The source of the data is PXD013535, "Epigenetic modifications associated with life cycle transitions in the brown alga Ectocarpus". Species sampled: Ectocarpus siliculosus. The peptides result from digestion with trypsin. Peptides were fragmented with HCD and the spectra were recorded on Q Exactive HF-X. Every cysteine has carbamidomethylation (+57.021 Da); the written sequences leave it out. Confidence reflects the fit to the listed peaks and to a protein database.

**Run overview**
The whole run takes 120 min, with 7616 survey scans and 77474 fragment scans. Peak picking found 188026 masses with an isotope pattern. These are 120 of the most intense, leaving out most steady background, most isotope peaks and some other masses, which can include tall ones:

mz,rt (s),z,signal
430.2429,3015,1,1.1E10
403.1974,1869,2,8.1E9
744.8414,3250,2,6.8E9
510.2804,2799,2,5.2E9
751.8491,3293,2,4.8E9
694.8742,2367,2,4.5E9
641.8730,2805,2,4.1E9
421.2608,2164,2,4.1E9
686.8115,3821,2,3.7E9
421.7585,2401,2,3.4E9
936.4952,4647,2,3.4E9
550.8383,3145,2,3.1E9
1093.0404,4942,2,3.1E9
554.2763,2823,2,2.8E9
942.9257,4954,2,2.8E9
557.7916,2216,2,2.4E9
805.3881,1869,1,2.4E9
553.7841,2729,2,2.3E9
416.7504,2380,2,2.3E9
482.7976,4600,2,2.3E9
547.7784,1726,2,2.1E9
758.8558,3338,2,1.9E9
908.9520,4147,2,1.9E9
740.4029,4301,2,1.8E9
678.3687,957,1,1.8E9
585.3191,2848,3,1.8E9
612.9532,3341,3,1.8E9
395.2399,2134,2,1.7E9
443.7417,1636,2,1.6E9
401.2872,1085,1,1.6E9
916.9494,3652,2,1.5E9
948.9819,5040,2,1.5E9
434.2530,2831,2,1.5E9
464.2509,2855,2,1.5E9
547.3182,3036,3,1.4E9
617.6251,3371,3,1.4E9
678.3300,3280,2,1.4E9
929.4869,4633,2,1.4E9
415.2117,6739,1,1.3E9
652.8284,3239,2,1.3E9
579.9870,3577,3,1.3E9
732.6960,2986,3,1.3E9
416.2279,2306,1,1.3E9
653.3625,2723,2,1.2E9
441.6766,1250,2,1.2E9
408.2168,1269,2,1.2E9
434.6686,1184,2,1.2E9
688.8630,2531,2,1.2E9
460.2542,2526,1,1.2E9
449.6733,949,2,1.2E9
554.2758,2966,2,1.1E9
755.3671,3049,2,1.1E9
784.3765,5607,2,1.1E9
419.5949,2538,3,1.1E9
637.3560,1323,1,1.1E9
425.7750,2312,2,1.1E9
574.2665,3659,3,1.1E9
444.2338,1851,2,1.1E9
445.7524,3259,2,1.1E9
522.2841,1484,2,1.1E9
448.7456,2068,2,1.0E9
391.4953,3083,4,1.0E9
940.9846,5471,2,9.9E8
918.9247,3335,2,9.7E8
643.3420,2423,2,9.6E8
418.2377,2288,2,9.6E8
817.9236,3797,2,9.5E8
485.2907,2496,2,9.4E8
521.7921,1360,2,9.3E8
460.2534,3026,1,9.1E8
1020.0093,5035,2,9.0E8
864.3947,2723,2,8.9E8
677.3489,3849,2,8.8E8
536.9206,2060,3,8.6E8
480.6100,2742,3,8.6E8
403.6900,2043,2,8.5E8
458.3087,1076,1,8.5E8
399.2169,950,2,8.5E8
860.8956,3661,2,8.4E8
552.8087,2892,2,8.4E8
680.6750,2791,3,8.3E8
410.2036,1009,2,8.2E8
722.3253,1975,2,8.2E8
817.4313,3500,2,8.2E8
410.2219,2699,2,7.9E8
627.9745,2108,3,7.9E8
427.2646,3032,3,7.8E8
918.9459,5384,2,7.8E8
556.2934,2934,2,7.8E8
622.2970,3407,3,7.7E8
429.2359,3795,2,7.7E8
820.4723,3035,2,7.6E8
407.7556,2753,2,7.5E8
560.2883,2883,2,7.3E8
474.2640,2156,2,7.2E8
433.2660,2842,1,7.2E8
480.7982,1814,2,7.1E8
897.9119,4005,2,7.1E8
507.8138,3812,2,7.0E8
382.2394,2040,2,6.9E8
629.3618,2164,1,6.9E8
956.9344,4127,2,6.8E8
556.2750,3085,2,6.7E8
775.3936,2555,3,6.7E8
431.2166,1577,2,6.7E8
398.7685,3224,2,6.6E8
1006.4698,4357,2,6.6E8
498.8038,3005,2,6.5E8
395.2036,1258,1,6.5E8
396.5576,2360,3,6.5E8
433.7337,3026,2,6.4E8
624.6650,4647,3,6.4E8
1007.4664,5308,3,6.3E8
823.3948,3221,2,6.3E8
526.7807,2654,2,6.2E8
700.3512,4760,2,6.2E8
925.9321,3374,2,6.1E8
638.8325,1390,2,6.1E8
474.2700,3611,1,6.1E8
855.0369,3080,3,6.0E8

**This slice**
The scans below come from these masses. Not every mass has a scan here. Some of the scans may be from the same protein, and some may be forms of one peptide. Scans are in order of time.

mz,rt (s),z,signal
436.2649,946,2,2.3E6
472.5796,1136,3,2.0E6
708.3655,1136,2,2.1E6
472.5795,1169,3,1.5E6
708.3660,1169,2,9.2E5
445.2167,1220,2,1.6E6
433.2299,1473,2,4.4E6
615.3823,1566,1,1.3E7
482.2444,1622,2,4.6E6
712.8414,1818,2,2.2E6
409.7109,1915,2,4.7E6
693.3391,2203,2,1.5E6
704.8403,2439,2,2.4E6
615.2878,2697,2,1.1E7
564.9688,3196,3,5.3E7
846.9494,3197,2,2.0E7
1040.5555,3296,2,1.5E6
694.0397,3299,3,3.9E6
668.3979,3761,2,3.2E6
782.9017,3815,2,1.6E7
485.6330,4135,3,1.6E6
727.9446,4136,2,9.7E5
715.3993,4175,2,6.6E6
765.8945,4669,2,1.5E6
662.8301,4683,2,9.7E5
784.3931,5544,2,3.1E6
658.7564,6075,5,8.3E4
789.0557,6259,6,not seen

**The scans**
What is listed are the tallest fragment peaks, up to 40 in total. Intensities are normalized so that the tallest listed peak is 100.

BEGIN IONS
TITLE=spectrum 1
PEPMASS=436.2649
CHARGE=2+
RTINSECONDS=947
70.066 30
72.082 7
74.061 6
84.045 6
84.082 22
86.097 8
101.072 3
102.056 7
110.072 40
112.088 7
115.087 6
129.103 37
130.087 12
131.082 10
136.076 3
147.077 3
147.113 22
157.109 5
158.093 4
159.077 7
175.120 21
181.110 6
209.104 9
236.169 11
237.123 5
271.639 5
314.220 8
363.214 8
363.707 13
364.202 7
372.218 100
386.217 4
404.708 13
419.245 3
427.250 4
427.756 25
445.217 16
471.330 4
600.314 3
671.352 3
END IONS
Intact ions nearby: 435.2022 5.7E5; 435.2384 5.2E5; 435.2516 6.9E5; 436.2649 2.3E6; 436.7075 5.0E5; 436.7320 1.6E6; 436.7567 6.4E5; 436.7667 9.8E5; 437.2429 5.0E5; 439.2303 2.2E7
Fragment matches: no ion series assigned
Likeliest peptide: not identified

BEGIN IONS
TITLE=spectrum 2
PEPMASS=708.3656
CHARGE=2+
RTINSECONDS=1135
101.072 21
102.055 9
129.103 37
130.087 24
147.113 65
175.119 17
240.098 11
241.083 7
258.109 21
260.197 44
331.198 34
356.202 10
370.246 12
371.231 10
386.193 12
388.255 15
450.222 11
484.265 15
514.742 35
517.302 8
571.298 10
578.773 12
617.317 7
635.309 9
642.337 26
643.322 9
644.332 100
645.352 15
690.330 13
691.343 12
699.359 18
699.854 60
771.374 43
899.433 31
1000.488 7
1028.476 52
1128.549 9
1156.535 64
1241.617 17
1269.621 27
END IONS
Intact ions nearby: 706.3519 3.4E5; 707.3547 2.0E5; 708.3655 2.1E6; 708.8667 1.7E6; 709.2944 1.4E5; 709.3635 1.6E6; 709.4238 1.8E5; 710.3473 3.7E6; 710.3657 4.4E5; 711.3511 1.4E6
Fragment matches: 147.113 [y1] | 260.197 [y2] | 388.255 [y3] | 517.302 [y4] | 645.352 [y5] | 356.202 [b3] | 484.265 [b4] | 571.298 [b5] | 642.337 [b6] | 771.374 [b7] | 386.193 [b7²⁺] | 899.433 [b8] | 450.222 [b8²⁺] | 1028.476 [b9] | 514.742 [b9²⁺] | 1156.535 [b10] | 578.773 [b10²⁺] | 1269.621 [b11] | 635.309 [b11²⁺] | 129.103 [y1-H2O] | 130.087 [y1-NH3] | 370.246 [y3-H2O] | 371.231 [y3-NH3] | 1241.617 [y11-H2O] | 1000.488 [a9] | 699.359 [p-H2O²⁺] | 699.854 [p-NH3²⁺] | 240.098 [internal EQ-H2O] | 258.109 [internal EQ] | 101.072 [immonium Q] | 102.055 [immonium E]
Likeliest peptide: RAQQSAEQEQIK (confidence 0.99)
From: Uncharacterized protein (Esi_0256_0031, D7FTS0)

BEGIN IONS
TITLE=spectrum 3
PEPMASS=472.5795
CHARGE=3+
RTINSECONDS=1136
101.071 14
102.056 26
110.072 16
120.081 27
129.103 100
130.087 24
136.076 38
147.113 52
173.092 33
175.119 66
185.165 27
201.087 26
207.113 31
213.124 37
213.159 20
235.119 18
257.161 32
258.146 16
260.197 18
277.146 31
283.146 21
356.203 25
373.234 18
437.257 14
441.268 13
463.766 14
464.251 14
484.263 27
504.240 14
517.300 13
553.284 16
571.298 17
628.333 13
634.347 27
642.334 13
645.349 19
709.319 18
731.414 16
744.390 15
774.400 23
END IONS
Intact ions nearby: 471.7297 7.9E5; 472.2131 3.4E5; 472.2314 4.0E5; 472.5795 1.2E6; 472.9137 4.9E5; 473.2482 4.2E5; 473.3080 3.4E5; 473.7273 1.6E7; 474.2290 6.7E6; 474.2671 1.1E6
Same neutral mass as scan 2, in a different charge state and at about the same time. The peaks in common include that scan's b3, b4, b5, b6, y1, y2 and y4.
Fragment matches: 147.113 [y1] | 260.197 [y2] | 517.300 [y4] | 774.400 [y6] | 356.203 [b3] | 484.263 [b4] | 571.298 [b5] | 642.334 [b6] | 129.103 [y1-H2O] | 130.087 [y1-NH3] | 628.333 [y5-NH3] | 553.284 [b5-H2O] | 277.146 [b5-H2O²⁺] | 101.071 [immonium Q] | 102.056 [immonium E]
Likeliest peptide: RAQQSAEQEQIK (confidence 0.99)
From: Uncharacterized protein (Esi_0256_0031, D7FTS0)

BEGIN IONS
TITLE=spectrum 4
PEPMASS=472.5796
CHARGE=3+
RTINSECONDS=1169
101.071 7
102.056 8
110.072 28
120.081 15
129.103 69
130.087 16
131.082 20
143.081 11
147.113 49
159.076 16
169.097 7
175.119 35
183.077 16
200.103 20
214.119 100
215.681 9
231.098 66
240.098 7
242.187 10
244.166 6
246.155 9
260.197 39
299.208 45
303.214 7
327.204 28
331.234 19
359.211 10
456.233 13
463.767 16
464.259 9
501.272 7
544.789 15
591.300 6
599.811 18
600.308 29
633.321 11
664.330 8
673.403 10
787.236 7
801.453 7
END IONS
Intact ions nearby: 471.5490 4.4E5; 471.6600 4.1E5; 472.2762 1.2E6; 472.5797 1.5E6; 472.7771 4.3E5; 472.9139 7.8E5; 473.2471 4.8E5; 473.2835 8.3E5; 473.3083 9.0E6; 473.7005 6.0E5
Fragment matches: 175.119 [y1] | 303.214 [y2] | 673.403 [y5] | 801.453 [y6] | 501.272 [y8²⁺] | 544.789 [y9²⁺] | 200.103 [b2] | 599.811 [y10-H2O²⁺] | 600.308 [y10-NH3²⁺] | 664.330 [y11-NH3²⁺] | 183.077 [b2-NH3] | 101.071 [immonium Q] | 102.056 [immonium E]
Likeliest peptide: AQQSAEQEQIKR (confidence 0.99)
From: Uncharacterized protein (Esi_0256_0031, D7FTS0)

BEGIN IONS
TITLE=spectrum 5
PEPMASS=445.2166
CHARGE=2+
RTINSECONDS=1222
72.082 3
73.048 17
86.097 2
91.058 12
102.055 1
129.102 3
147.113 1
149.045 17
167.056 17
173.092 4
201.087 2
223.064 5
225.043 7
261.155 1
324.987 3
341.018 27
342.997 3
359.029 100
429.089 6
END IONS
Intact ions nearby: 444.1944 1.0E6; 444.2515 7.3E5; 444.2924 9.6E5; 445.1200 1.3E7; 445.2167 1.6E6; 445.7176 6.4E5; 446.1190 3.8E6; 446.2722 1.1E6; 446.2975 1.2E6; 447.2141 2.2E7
Fragment matches: 147.113 [y1] | 261.155 [y2] | 201.087 [b2] | 129.102 [y1-H2O] | 173.092 [a2] | 86.097 [immonium L/I] | 102.055 [immonium E]
Likeliest peptide: AEDIEANK (confidence 0.90)
From: Uncharacterized protein (Esi_0256_0031, D7FTS0)

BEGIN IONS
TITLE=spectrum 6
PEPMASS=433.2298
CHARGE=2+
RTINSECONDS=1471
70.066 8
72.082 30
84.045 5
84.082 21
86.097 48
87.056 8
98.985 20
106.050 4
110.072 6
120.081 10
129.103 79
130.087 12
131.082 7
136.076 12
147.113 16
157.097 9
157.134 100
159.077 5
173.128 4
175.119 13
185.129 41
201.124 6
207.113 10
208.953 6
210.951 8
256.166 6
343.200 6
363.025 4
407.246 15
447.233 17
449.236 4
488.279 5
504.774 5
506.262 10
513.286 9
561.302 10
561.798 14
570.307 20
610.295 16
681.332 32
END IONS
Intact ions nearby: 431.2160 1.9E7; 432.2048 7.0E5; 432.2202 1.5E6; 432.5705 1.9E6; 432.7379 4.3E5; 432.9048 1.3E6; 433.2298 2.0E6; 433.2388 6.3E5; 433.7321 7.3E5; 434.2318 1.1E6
Fragment matches: 175.119 [y1] | 447.233 [y4] | 610.295 [y5] | 681.332 [y6] | 185.129 [b2] | 256.166 [b3] | 157.134 [a2] | 86.097 [immonium L/I] | 87.056 [immonium N] | 136.076 [immonium Y]
Likeliest peptide: AIAYGNTR (confidence 0.98)
From: Uncharacterized protein (Esi_0256_0031, D7FTS0)

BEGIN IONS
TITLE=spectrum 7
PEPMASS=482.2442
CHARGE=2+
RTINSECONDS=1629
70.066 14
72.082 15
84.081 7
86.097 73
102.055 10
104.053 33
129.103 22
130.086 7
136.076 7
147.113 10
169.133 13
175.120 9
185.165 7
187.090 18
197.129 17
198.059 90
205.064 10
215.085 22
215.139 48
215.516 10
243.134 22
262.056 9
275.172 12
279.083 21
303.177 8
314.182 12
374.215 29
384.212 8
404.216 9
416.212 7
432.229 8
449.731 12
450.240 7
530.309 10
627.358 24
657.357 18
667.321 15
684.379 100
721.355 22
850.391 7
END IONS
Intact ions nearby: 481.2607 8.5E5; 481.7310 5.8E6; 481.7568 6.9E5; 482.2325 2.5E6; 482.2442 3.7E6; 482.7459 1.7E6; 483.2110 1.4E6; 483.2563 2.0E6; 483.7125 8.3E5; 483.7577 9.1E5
Fragment matches: 147.113 [y1] | 275.172 [y3] | 404.216 [y4] | 721.355 [y7] | 850.391 [y8] | 243.134 [b2] | 129.103 [y1-H2O] | 130.086 [y1-NH3] | 657.357 [y7-CH4SO] | 215.139 [a2] | 84.081 [immonium K-NH3] | 86.097 [immonium L/I] | 102.055 [immonium E] | 104.053 [immonium M]
Likeliest peptide: LEGM[+15.9949]IEAGK (confidence 0.99)
From: Uncharacterized protein (Esi_0256_0031, D7FTS0)
Further peaks fit a co-eluting peptide: MM[+15.9949]GPGVAAGR, 2+, precursor 481.73. Ions: 175.120 [y1] | 279.083 [b2] | 303.177 [y3] | 374.215 [y4] | 530.309 [y6] | 627.358 [y7] | 684.379 [y8]

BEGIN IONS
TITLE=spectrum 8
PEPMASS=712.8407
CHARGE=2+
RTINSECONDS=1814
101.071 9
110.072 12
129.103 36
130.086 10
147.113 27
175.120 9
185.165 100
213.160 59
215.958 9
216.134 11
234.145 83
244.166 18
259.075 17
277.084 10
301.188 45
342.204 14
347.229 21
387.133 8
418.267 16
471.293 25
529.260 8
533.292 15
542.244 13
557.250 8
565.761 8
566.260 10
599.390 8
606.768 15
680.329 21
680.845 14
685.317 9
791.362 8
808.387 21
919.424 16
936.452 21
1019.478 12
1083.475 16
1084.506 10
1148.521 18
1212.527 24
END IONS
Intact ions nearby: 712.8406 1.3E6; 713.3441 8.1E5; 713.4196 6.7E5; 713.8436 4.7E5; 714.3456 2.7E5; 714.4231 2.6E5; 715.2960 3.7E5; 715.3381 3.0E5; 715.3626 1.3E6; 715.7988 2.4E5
Fragment matches: 147.113 [y1] | 234.145 [y2] | 347.229 [y3] | 418.267 [y4] | 533.292 [y5] | 680.329 [y6] | 808.387 [y7] | 936.452 [y8] | 1083.475 [y9] | 542.244 [y9²⁺] | 1212.527 [y10] | 606.768 [y10²⁺] | 213.160 [b2] | 342.204 [b3] | 129.103 [y1-H2O] | 130.086 [y1-NH3] | 216.134 [y2-H2O] | 791.362 [y7-NH3] | 919.424 [y8-NH3] | 1019.478 [y9-CH4SO] | 1148.521 [y10-CH4SO] | 185.165 [a2] | 680.845 [p-CH4SO²⁺] | 259.075 [internal EM[+15.9949]-H2O] | 277.084 [internal EM[+15.9949]] | 101.071 [immonium Q]
Likeliest peptide: LVEM[+15.9949]QQM[+15.9949]DAISK (confidence 0.99)
From: Uncharacterized protein (Esi_0256_0031, D7FTS0)

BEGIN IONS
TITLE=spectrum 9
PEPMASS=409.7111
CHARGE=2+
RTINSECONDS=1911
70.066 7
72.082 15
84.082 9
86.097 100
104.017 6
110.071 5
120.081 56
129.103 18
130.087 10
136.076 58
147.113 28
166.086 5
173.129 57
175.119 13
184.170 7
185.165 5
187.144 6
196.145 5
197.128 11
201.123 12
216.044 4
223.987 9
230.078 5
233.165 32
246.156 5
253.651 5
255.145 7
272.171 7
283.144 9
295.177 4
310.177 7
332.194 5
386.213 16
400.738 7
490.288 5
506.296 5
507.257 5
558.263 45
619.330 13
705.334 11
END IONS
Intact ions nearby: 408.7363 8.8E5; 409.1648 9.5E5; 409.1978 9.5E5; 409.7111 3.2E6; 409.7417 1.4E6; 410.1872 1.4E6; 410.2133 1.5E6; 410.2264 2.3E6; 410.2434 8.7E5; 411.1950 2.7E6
Fragment matches: 175.119 [y1] | 272.171 [y2] | 386.213 [y3] | 558.263 [y5] | 705.334 [y6] | 255.145 [y2-NH3] | 233.165 [a2] | 230.078 [internal DN] | 70.066 [immonium P] | 86.097 [immonium L/I] | 120.081 [immonium F]
Likeliest peptide: LFGDNPR (confidence 0.90)
From: Uncharacterized protein (Esi_0256_0031, D7FTS0)

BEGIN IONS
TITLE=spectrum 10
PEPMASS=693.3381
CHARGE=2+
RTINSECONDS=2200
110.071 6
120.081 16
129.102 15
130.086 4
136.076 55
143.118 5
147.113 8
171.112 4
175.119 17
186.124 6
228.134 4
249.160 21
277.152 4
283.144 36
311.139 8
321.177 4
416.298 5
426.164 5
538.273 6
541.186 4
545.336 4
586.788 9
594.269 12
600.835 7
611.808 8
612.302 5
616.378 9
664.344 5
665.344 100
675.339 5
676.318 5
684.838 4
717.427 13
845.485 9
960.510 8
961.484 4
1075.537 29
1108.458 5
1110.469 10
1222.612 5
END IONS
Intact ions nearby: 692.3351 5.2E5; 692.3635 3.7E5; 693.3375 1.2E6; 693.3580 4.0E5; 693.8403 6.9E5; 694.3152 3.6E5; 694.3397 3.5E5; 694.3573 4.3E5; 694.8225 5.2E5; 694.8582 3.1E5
Fragment matches: 175.119 [y1] | 416.298 [y3] | 545.336 [y4] | 616.378 [y5] | 717.427 [y6] | 845.485 [y7] | 960.510 [y8] | 1075.537 [y9] | 538.273 [y9²⁺] | 1222.612 [y10] | 611.808 [y10²⁺] | 311.139 [b2] | 426.164 [b3] | 283.144 [a2] | 120.081 [immonium F] | 136.076 [immonium Y]
Likeliest peptide: YFDDQTAEIKR (confidence 0.99)
From: Uncharacterized protein (Esi_0256_0031, D7FTS0)

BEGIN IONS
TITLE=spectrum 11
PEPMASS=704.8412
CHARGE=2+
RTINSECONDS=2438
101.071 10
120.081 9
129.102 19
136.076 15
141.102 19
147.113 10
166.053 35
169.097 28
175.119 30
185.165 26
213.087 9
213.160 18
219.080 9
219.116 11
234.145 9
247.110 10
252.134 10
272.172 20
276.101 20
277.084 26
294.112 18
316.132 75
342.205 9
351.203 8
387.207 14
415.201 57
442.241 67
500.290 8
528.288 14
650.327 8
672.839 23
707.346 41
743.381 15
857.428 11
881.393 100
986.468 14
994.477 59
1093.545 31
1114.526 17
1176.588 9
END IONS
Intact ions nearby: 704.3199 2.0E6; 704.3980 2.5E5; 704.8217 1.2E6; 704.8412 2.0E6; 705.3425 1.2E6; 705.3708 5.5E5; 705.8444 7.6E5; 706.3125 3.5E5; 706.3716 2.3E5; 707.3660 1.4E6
Compared with scan 8, the neutral mass is about 16.00 Da lighter. Recurring here: that scan's b2, b3, y1 and y2.
Fragment matches: 147.113 [y1] | 234.145 [y2] | 213.160 [b2] | 342.205 [b3] | 129.102 [y1-H2O] | 185.165 [a2] | 101.071 [immonium Q]
Likeliest peptide: LVEM[+15.9949]QQMDAISK (confidence 0.70) or LVEMQQM[+15.9949]DAISK (confidence 0.20)
From: Uncharacterized protein (Esi_0256_0031, D7FTS0)

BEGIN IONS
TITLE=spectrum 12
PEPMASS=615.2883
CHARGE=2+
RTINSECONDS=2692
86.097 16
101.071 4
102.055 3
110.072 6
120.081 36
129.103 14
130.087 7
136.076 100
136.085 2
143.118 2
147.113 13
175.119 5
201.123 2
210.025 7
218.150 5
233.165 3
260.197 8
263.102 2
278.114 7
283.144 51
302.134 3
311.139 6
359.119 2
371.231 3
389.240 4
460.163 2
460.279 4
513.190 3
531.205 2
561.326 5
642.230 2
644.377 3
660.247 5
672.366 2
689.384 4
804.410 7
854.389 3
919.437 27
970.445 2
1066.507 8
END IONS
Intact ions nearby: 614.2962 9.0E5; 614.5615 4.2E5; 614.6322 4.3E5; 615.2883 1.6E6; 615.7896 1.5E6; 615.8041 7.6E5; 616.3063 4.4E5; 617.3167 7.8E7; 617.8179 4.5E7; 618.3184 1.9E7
Against scan 10, the neutral mass is about 156.10 Da lighter. Shared peaks include that scan's b2. Shifted by that mass: that scan's y3 to 260.197 (y2 here), y4 to 389.240 (y3 here), y5 to 460.279 (y4 here), y6 to 561.326 (y5 here), y7 to 689.384 (y6 here).
Fragment matches: 147.113 [y1] | 260.197 [y2] | 389.240 [y3] | 460.279 [y4] | 561.326 [y5] | 689.384 [y6] | 804.410 [y7] | 919.437 [y8] | 1066.507 [y9] | 311.139 [b2] | 129.103 [y1-H2O] | 130.087 [y1-NH3] | 371.231 [y3-H2O] | 283.144 [a2] | 263.102 [internal FD] | 302.134 [internal TAE] | 359.119 [internal DDQ] | 86.097 [immonium L/I] | 101.071 [immonium Q] | 102.055 [immonium E] | 120.081 [immonium F] | 136.076 [immonium Y]
Likeliest peptide: YFDDQTAEIK (confidence 0.99)
From: Uncharacterized protein (Esi_0256_0031, D7FTS0)

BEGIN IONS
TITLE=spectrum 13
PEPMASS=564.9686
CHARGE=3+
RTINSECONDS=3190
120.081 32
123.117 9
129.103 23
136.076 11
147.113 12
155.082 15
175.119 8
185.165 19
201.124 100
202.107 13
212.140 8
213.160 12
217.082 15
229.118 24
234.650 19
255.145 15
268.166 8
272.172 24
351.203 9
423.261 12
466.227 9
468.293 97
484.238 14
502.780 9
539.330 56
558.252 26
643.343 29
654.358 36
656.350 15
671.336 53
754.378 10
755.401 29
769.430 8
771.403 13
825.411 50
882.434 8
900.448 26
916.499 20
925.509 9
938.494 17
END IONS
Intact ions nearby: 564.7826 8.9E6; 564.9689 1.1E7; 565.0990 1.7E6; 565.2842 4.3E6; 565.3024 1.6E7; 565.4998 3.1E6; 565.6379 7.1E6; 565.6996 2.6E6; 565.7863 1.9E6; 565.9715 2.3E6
Fragment matches: 175.119 [y1] | 272.172 [y2] | 468.293 [y4] | 234.650 [y4²⁺] | 539.330 [y5] | 654.358 [y6] | 755.401 [y7] | 925.509 [y9] | 558.252 [b5] | 671.336 [b6] | 825.411 [b8] | 938.494 [b9] | 255.145 [y2-NH3] | 502.780 [y10-H2O²⁺] | 155.082 [internal PG] | 217.082 [internal TD] | 268.166 [internal IPG] | 484.238 [internal PGLTD]
Likeliest peptide: KGEQDIPGLTDAPVPR (confidence 0.99)
From: 40S ribosomal protein S6 (Esi_0861_0003, D7G827)
Further peaks fit a co-eluting peptide: DLEQGYYLK, 2+, precursor 564.78. Ions: 147.113 [y1] | 229.118 [b2] | 423.261 [y3] | 643.343 [y5] | 771.403 [y6] | 900.448 [y7]

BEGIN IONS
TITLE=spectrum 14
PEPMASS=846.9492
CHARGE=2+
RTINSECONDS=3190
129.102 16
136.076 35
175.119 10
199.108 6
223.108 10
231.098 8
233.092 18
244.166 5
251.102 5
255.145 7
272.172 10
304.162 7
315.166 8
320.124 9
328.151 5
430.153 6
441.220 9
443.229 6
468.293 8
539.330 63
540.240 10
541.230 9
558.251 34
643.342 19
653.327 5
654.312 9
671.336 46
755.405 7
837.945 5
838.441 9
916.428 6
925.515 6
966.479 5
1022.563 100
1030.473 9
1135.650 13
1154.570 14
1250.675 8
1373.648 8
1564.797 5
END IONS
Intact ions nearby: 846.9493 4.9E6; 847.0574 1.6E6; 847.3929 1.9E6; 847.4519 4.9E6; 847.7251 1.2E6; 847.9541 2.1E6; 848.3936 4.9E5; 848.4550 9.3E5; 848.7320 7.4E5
The same neutral mass as scan 13, in a different charge state and at about the same time. The peaks in common include that scan's b5, b6, y1, y2, y4, y5, y7 and y9.
Fragment matches: 175.119 [y1] | 272.172 [y2] | 468.293 [y4] | 539.330 [y5] | 755.405 [y7] | 925.515 [y9] | 1022.563 [y10] | 1135.650 [y11] | 1250.675 [y12] | 1564.797 [y15] | 315.166 [b3] | 443.229 [b4] | 558.251 [b5] | 671.336 [b6] | 1154.570 [b11] | 255.145 [y2-NH3] | 540.240 [b5-H2O] | 541.230 [b5-NH3] | 653.327 [b6-H2O] | 654.312 [b6-NH3] | 643.342 [a6] | 837.945 [p-H2O²⁺] | 838.441 [p-NH3²⁺]
Likeliest peptide: KGEQDIPGLTDAPVPR (confidence 0.99)
From: 40S ribosomal protein S6 (Esi_0861_0003, D7G827)
Further peaks fit a co-eluting peptide: YSSPTETETAVTELNNTM[+15.9949]LHER, 3+, precursor 847.06. Ions: 251.102 [b2] | 304.162 [y2] | 441.220 [y3] | 916.428 [y7] | 1030.473 [y8] | 1373.648 [y11]

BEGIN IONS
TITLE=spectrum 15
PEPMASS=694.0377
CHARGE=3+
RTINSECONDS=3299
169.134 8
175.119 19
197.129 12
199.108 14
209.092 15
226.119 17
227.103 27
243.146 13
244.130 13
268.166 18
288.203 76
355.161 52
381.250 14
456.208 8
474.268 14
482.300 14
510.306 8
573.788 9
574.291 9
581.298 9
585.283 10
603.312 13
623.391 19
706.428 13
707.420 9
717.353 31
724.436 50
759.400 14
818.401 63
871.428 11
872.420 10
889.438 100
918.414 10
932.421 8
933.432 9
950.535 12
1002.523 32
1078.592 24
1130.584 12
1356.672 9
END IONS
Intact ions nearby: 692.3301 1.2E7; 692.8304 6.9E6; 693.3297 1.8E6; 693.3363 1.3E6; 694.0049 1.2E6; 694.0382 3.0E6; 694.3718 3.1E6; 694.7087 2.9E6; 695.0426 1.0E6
Fragment matches: 175.119 [y1] | 288.203 [y2] | 474.268 [y4] | 603.312 [y5] | 717.353 [y6] | 818.401 [y7] | 889.438 [y8] | 1002.523 [y9] | 1130.584 [y10] | 1356.672 [y12] | 243.146 [b2] | 510.306 [b5] | 623.391 [b6] | 724.436 [b7] | 950.535 [b9] | 1078.592 [b10] | 871.428 [y8-H2O] | 872.420 [y8-NH3] | 226.119 [b2-NH3] | 706.428 [b7-H2O] | 169.134 [internal PV-CO] | 197.129 [internal PV] | 199.108 [internal TP] | 209.092 [internal PE-H2O] | 227.103 [internal PE] | 268.166 [internal PVA] | 355.161 [internal PEQ] | 381.250 [internal PVAL] | 456.208 [internal TPEQ] | 482.300 [internal PVALT]
Likeliest peptide: NKPVALTPEQIATNEADIR (confidence 0.99)
From: Uncharacterized protein (Esi_0256_0031, D7FTS0)

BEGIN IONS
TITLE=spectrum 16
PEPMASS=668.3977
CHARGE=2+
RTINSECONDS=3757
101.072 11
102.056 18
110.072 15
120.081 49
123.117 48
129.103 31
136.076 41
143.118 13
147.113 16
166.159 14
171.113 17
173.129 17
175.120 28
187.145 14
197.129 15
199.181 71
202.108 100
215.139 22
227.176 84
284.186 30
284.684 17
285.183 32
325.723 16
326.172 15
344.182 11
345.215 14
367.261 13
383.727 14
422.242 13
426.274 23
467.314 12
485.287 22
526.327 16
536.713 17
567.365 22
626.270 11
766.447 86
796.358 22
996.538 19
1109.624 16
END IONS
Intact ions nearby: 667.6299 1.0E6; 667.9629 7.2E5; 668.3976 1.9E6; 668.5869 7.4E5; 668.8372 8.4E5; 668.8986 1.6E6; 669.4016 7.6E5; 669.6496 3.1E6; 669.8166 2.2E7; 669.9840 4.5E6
Fragment matches: 147.113 [y1] | 345.215 [y3] | 766.447 [y7] | 383.727 [y7²⁺] | 996.538 [y9] | 1109.624 [y10] | 227.176 [b2] | 129.103 [y1-H2O] | 199.181 [a2] | 326.172 [internal LTE-H2O] | 344.182 [internal LTE] | 422.242 [internal PPLN] | 102.056 [immonium E]
Likeliest peptide: ILLTEPPLNPTK (confidence 0.90)
From: Actin-related protein 2 (ARP2, D7FV64)

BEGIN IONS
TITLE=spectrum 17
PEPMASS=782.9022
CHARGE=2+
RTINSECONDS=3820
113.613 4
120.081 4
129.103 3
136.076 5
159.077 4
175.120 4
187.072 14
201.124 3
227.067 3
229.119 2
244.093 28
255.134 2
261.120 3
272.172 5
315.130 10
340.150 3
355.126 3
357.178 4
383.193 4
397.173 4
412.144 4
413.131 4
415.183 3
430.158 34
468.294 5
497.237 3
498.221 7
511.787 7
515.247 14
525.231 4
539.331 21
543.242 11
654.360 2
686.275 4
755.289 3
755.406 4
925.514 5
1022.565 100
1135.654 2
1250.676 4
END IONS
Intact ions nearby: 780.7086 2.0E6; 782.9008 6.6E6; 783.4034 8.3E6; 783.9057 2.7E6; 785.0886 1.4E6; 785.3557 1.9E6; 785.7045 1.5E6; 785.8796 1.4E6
Against scan 14, the neutral mass is about 128.09 Da lighter. Recurring here: scan 14's y2, y4, y5, y7, y9, y10, y11 and y12. Shifted by that mass: that scan's b3 to 187.072 (b2 here), b4 to 315.130 (b3 here), b5 to 430.158 (b4 here), b6 to 543.242 (b5 here).
Fragment matches: 175.120 [y1] | 272.172 [y2] | 468.294 [y4] | 539.331 [y5] | 654.360 [y6] | 755.406 [y7] | 925.514 [y9] | 1022.565 [y10] | 511.787 [y10²⁺] | 1135.654 [y11] | 1250.676 [y12] | 187.072 [b2] | 315.130 [b3] | 430.158 [b4] | 543.242 [b5] | 412.144 [b4-H2O] | 413.131 [b4-NH3] | 525.231 [b5-H2O] | 159.077 [a2] | 515.247 [a5] | 201.124 [internal DI-CO] | 229.119 [internal DI] | 244.093 [internal QD] | 357.178 [internal QDI] | 383.193 [internal DIPG]
Likeliest peptide: GEQDIPGLTDAPVPR (confidence 0.99)
From: 40S ribosomal protein S6 (Esi_0861_0003, D7G827)

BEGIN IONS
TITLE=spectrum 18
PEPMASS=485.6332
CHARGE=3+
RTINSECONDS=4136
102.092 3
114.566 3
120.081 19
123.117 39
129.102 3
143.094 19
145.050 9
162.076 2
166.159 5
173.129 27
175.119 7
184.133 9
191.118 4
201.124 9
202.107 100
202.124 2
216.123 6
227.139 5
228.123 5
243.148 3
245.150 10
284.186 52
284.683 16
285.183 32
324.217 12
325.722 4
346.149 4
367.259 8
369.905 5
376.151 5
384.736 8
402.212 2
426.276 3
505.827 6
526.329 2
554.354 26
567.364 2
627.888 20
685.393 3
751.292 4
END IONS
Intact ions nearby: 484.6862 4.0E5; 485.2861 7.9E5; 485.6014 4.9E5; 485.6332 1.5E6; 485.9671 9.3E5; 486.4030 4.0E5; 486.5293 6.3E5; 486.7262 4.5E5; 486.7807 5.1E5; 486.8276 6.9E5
Fragment matches: 175.119 [y1] | 505.827 [y9²⁺] | 554.354 [y10²⁺] | 369.905 [y10³⁺] | 627.888 [y11²⁺] | 201.124 [b2] | 173.129 [a2] | 120.081 [immonium F]
Likeliest peptide: SIFPSLVGRPILR (confidence 0.90)
From: Actin-related protein 2 (ARP2, D7FV64)

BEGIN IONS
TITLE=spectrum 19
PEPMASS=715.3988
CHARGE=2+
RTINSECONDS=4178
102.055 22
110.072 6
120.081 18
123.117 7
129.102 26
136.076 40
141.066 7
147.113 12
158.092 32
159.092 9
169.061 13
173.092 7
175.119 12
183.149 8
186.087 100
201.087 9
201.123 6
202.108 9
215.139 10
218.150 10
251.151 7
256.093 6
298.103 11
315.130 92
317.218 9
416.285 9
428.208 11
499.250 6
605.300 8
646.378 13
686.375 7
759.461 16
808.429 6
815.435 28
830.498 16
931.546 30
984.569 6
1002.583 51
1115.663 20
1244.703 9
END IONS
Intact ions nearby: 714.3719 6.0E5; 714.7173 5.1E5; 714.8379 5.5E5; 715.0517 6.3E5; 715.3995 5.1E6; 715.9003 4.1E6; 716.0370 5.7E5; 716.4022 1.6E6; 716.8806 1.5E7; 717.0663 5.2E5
Fragment matches: 147.113 [y1] | 218.150 [y2] | 317.218 [y3] | 416.285 [y4] | 646.378 [y6] | 759.461 [y7] | 830.498 [y8] | 931.546 [y9] | 1002.583 [y10] | 1115.663 [y11] | 1244.703 [y12] | 186.087 [b2] | 315.130 [b3] | 499.250 [b5] | 129.102 [y1-H2O] | 201.123 [y2-NH3] | 984.569 [y10-H2O] | 169.061 [b2-NH3] | 298.103 [b3-NH3] | 158.092 [a2] | 173.092 [internal AT] | 201.087 [internal AE] | 215.139 [internal LT] | 102.055 [immonium E]
Likeliest peptide: NAEIATALTEVVAK (confidence 0.99)
From: Uncharacterized protein (Esi_0256_0031, D7FTS0)

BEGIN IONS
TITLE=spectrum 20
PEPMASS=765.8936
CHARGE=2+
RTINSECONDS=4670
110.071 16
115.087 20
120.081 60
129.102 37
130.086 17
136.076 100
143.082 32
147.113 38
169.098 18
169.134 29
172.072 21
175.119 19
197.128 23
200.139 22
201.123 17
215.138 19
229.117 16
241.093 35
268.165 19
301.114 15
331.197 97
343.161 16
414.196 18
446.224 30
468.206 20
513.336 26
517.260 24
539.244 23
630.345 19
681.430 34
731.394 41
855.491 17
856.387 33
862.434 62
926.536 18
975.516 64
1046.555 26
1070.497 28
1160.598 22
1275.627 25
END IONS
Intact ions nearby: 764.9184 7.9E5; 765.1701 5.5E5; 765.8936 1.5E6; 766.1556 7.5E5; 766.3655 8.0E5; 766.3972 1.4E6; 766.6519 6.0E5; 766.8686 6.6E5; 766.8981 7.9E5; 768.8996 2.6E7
Fragment matches: 147.113 [y1] | 331.197 [y3] | 446.224 [y4] | 517.260 [y5] | 630.345 [y6] | 731.394 [y7] | 862.434 [y8] | 975.516 [y9] | 1046.555 [y10] | 1160.598 [y11] | 1275.627 [y12] | 143.082 [b2] | 129.102 [y1-H2O] | 130.086 [y1-NH3] | 468.206 [b5-NH3] | 539.244 [b6-NH3] | 115.087 [a2] | 197.128 [internal TL-H2O] | 201.123 [internal LD-CO] | 215.138 [internal TL] | 229.117 [internal LD] | 301.114 [internal DNA] | 343.161 [internal LDN] | 414.196 [internal ALDN]
Likeliest peptide: AALDNALMTLADPSK (confidence 0.99)
From: Uncharacterized protein (Esi_0256_0031, D7FTS0)

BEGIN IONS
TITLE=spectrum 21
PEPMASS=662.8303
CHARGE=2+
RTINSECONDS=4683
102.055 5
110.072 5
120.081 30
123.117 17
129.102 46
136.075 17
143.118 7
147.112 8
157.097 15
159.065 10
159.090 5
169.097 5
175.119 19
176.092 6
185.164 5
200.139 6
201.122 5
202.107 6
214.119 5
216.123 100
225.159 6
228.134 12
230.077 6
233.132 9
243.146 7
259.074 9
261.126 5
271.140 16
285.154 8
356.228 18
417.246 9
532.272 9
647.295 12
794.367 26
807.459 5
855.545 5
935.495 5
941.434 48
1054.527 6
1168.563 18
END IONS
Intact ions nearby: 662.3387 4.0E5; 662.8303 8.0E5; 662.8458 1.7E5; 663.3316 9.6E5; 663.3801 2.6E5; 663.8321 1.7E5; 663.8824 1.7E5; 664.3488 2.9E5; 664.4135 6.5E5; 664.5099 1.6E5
Fragment matches: 175.119 [y1] | 417.246 [y3] | 532.272 [y4] | 647.295 [y5] | 794.367 [y6] | 941.434 [y7] | 1054.527 [y8] | 1168.563 [y10] | 157.097 [b2] | 214.119 [b3] | 271.140 [b4] | 129.102 [a2] | 243.146 [a4] | 228.134 [internal GGI] | 102.055 [immonium E] | 120.081 [immonium F]
Likeliest peptide: GVGGIFFDDLER (confidence 0.99)
From: Coproporphyrinogen oxidase, putative chloroplast (CPX2, D8LRZ6)

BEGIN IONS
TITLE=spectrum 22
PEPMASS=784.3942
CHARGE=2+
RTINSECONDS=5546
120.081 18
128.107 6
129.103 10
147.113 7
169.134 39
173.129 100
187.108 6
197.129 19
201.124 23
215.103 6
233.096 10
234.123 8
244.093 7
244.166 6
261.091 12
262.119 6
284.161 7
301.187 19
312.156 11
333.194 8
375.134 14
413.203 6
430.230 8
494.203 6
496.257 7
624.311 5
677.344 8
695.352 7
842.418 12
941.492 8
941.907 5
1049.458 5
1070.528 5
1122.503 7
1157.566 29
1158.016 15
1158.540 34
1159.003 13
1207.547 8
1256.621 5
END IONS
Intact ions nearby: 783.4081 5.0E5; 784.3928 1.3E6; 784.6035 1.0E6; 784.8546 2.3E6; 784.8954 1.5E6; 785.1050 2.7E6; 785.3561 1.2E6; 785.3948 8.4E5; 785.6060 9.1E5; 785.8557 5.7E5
Fragment matches: 147.113 [y1] | 333.194 [y2] | 496.257 [y3] | 624.311 [y4] | 695.352 [y5] | 842.418 [y6] | 941.492 [y7] | 1070.528 [y8] | 1157.566 [y9] | 1256.621 [y10] | 677.344 [y11²⁺] | 215.103 [b2] | 312.156 [b3] | 129.103 [y1-H2O] | 413.203 [y6-NH3²⁺] | 187.108 [a2] | 284.161 [a3] | 120.081 [immonium F]
Likeliest peptide: VDPVSEVFAQYWK (confidence 0.99)
From: Uncharacterized protein (Esi_0256_0031, D7FTS0)

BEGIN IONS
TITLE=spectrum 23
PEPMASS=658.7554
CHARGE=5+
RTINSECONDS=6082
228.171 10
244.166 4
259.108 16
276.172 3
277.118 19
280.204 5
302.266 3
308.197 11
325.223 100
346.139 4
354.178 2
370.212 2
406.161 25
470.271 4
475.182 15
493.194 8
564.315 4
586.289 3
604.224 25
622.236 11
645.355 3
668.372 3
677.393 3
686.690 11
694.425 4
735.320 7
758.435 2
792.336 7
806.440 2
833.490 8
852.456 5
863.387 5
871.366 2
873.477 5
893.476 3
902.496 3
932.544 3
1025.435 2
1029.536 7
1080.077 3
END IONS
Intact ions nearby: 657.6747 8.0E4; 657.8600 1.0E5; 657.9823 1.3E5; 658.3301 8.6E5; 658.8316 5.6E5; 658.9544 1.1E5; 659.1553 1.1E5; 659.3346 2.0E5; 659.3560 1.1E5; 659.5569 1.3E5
Fragment matches: 244.166 [y2] | 645.355 [y6] | 758.435 [y7] | 873.477 [y8] | 1029.536 [b18²⁺] | 686.690 [b18³⁺] | 806.440 [b21³⁺]
Likeliest peptide: RLELHPESIRDPVSALEDVFLDINSSLPK (confidence 0.60)
From: PPM-type phosphatase domain-containing protein (Esi_0115_0013, D7FHW7), if the peptide is right

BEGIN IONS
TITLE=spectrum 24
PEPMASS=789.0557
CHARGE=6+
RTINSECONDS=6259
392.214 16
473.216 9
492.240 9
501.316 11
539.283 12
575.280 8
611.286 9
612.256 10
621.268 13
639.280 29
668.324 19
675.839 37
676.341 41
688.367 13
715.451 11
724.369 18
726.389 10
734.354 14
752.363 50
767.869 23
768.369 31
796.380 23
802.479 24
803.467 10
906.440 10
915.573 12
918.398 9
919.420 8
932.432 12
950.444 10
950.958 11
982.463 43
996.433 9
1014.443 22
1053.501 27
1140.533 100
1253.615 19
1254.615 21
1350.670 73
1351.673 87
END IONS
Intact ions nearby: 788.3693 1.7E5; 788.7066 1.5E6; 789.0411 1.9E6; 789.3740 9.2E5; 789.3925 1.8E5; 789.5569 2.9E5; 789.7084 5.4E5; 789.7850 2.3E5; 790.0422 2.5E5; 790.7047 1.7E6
Fragment matches: no ion series assigned
Likeliest peptide: not identified

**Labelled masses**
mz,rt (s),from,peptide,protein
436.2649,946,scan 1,unassigned,-
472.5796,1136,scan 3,RAQQSAEQEQIK,Uncharacterized protein (D7FTS0)
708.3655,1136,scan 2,RAQQSAEQEQIK,Uncharacterized protein (D7FTS0)
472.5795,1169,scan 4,AQQSAEQEQIKR,Uncharacterized protein (D7FTS0)
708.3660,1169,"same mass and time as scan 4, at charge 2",AQQSAEQEQIKR,Uncharacterized protein (D7FTS0)
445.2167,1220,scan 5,AEDIEANK,Uncharacterized protein (D7FTS0)
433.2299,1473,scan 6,AIAYGNTR,Uncharacterized protein (D7FTS0)
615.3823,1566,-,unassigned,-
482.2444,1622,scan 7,LEGM[+15.9949]IEAGK,Uncharacterized protein (D7FTS0)
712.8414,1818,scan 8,LVEM[+15.9949]QQM[+15.9949]DAISK,Uncharacterized protein (D7FTS0)
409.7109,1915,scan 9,LFGDNPR,Uncharacterized protein (D7FTS0)
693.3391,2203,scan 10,YFDDQTAEIKR,Uncharacterized protein (D7FTS0)
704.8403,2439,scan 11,LVEM[+15.9949]QQMDAISK (site uncertain),Uncharacterized protein (D7FTS0)
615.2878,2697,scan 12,YFDDQTAEIK,Uncharacterized protein (D7FTS0)
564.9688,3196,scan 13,KGEQDIPGLTDAPVPR,40S ribosomal protein S6 (D7G827)
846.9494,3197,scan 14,KGEQDIPGLTDAPVPR,40S ribosomal protein S6 (D7G827)
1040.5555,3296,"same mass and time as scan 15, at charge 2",NKPVALTPEQIATNEADIR,Uncharacterized protein (D7FTS0)
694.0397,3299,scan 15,NKPVALTPEQIATNEADIR,Uncharacterized protein (D7FTS0)
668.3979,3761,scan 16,ILLTEPPLNPTK,ARP2
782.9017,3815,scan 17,GEQDIPGLTDAPVPR,40S ribosomal protein S6 (D7G827)
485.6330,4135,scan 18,SIFPSLVGRPILR,ARP2
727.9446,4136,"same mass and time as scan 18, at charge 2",SIFPSLVGRPILR,ARP2
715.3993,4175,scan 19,NAEIATALTEVVAK,Uncharacterized protein (D7FTS0)
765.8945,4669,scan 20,AALDNALMTLADPSK,Uncharacterized protein (D7FTS0)
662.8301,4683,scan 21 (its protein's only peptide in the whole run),GVGGIFFDDLER,CPX2 (rests on one peptide)
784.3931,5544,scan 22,VDPVSEVFAQYWK,Uncharacterized protein (D7FTS0)
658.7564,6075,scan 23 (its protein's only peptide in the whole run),RLELHPESIRDPVSALEDVFLDINSSLPK (uncertain),"PPM-type phosphatase domain-containing protein (D7FHW7), if the peptide is right (rests on one peptide)"
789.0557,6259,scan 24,unassigned,-

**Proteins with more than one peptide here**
- Scans 2, 3, 4, 5, 6, 7, 8, 9, 10, 11, 12, 15, 19, 20 and 22: 13 peptides of Uncharacterized protein (Esi_0256_0031, D7FTS0). These scans cover residues 59-66, 70-85, 139-161, 173-192, 229-242, 252-266, 270-282 and 293-311 of its 341 residues.
- Scans 13, 14 and 17: 2 peptides of 40S ribosomal protein S6 (Esi_0861_0003, D7G827). These scans cover residues 116-131 of its 242 residues.
- Scans 16 and 18: 2 peptides of Actin-related protein 2 (ARP2, D7FV64). These scans cover residues 34-46 and 111-122 of its 394 residues.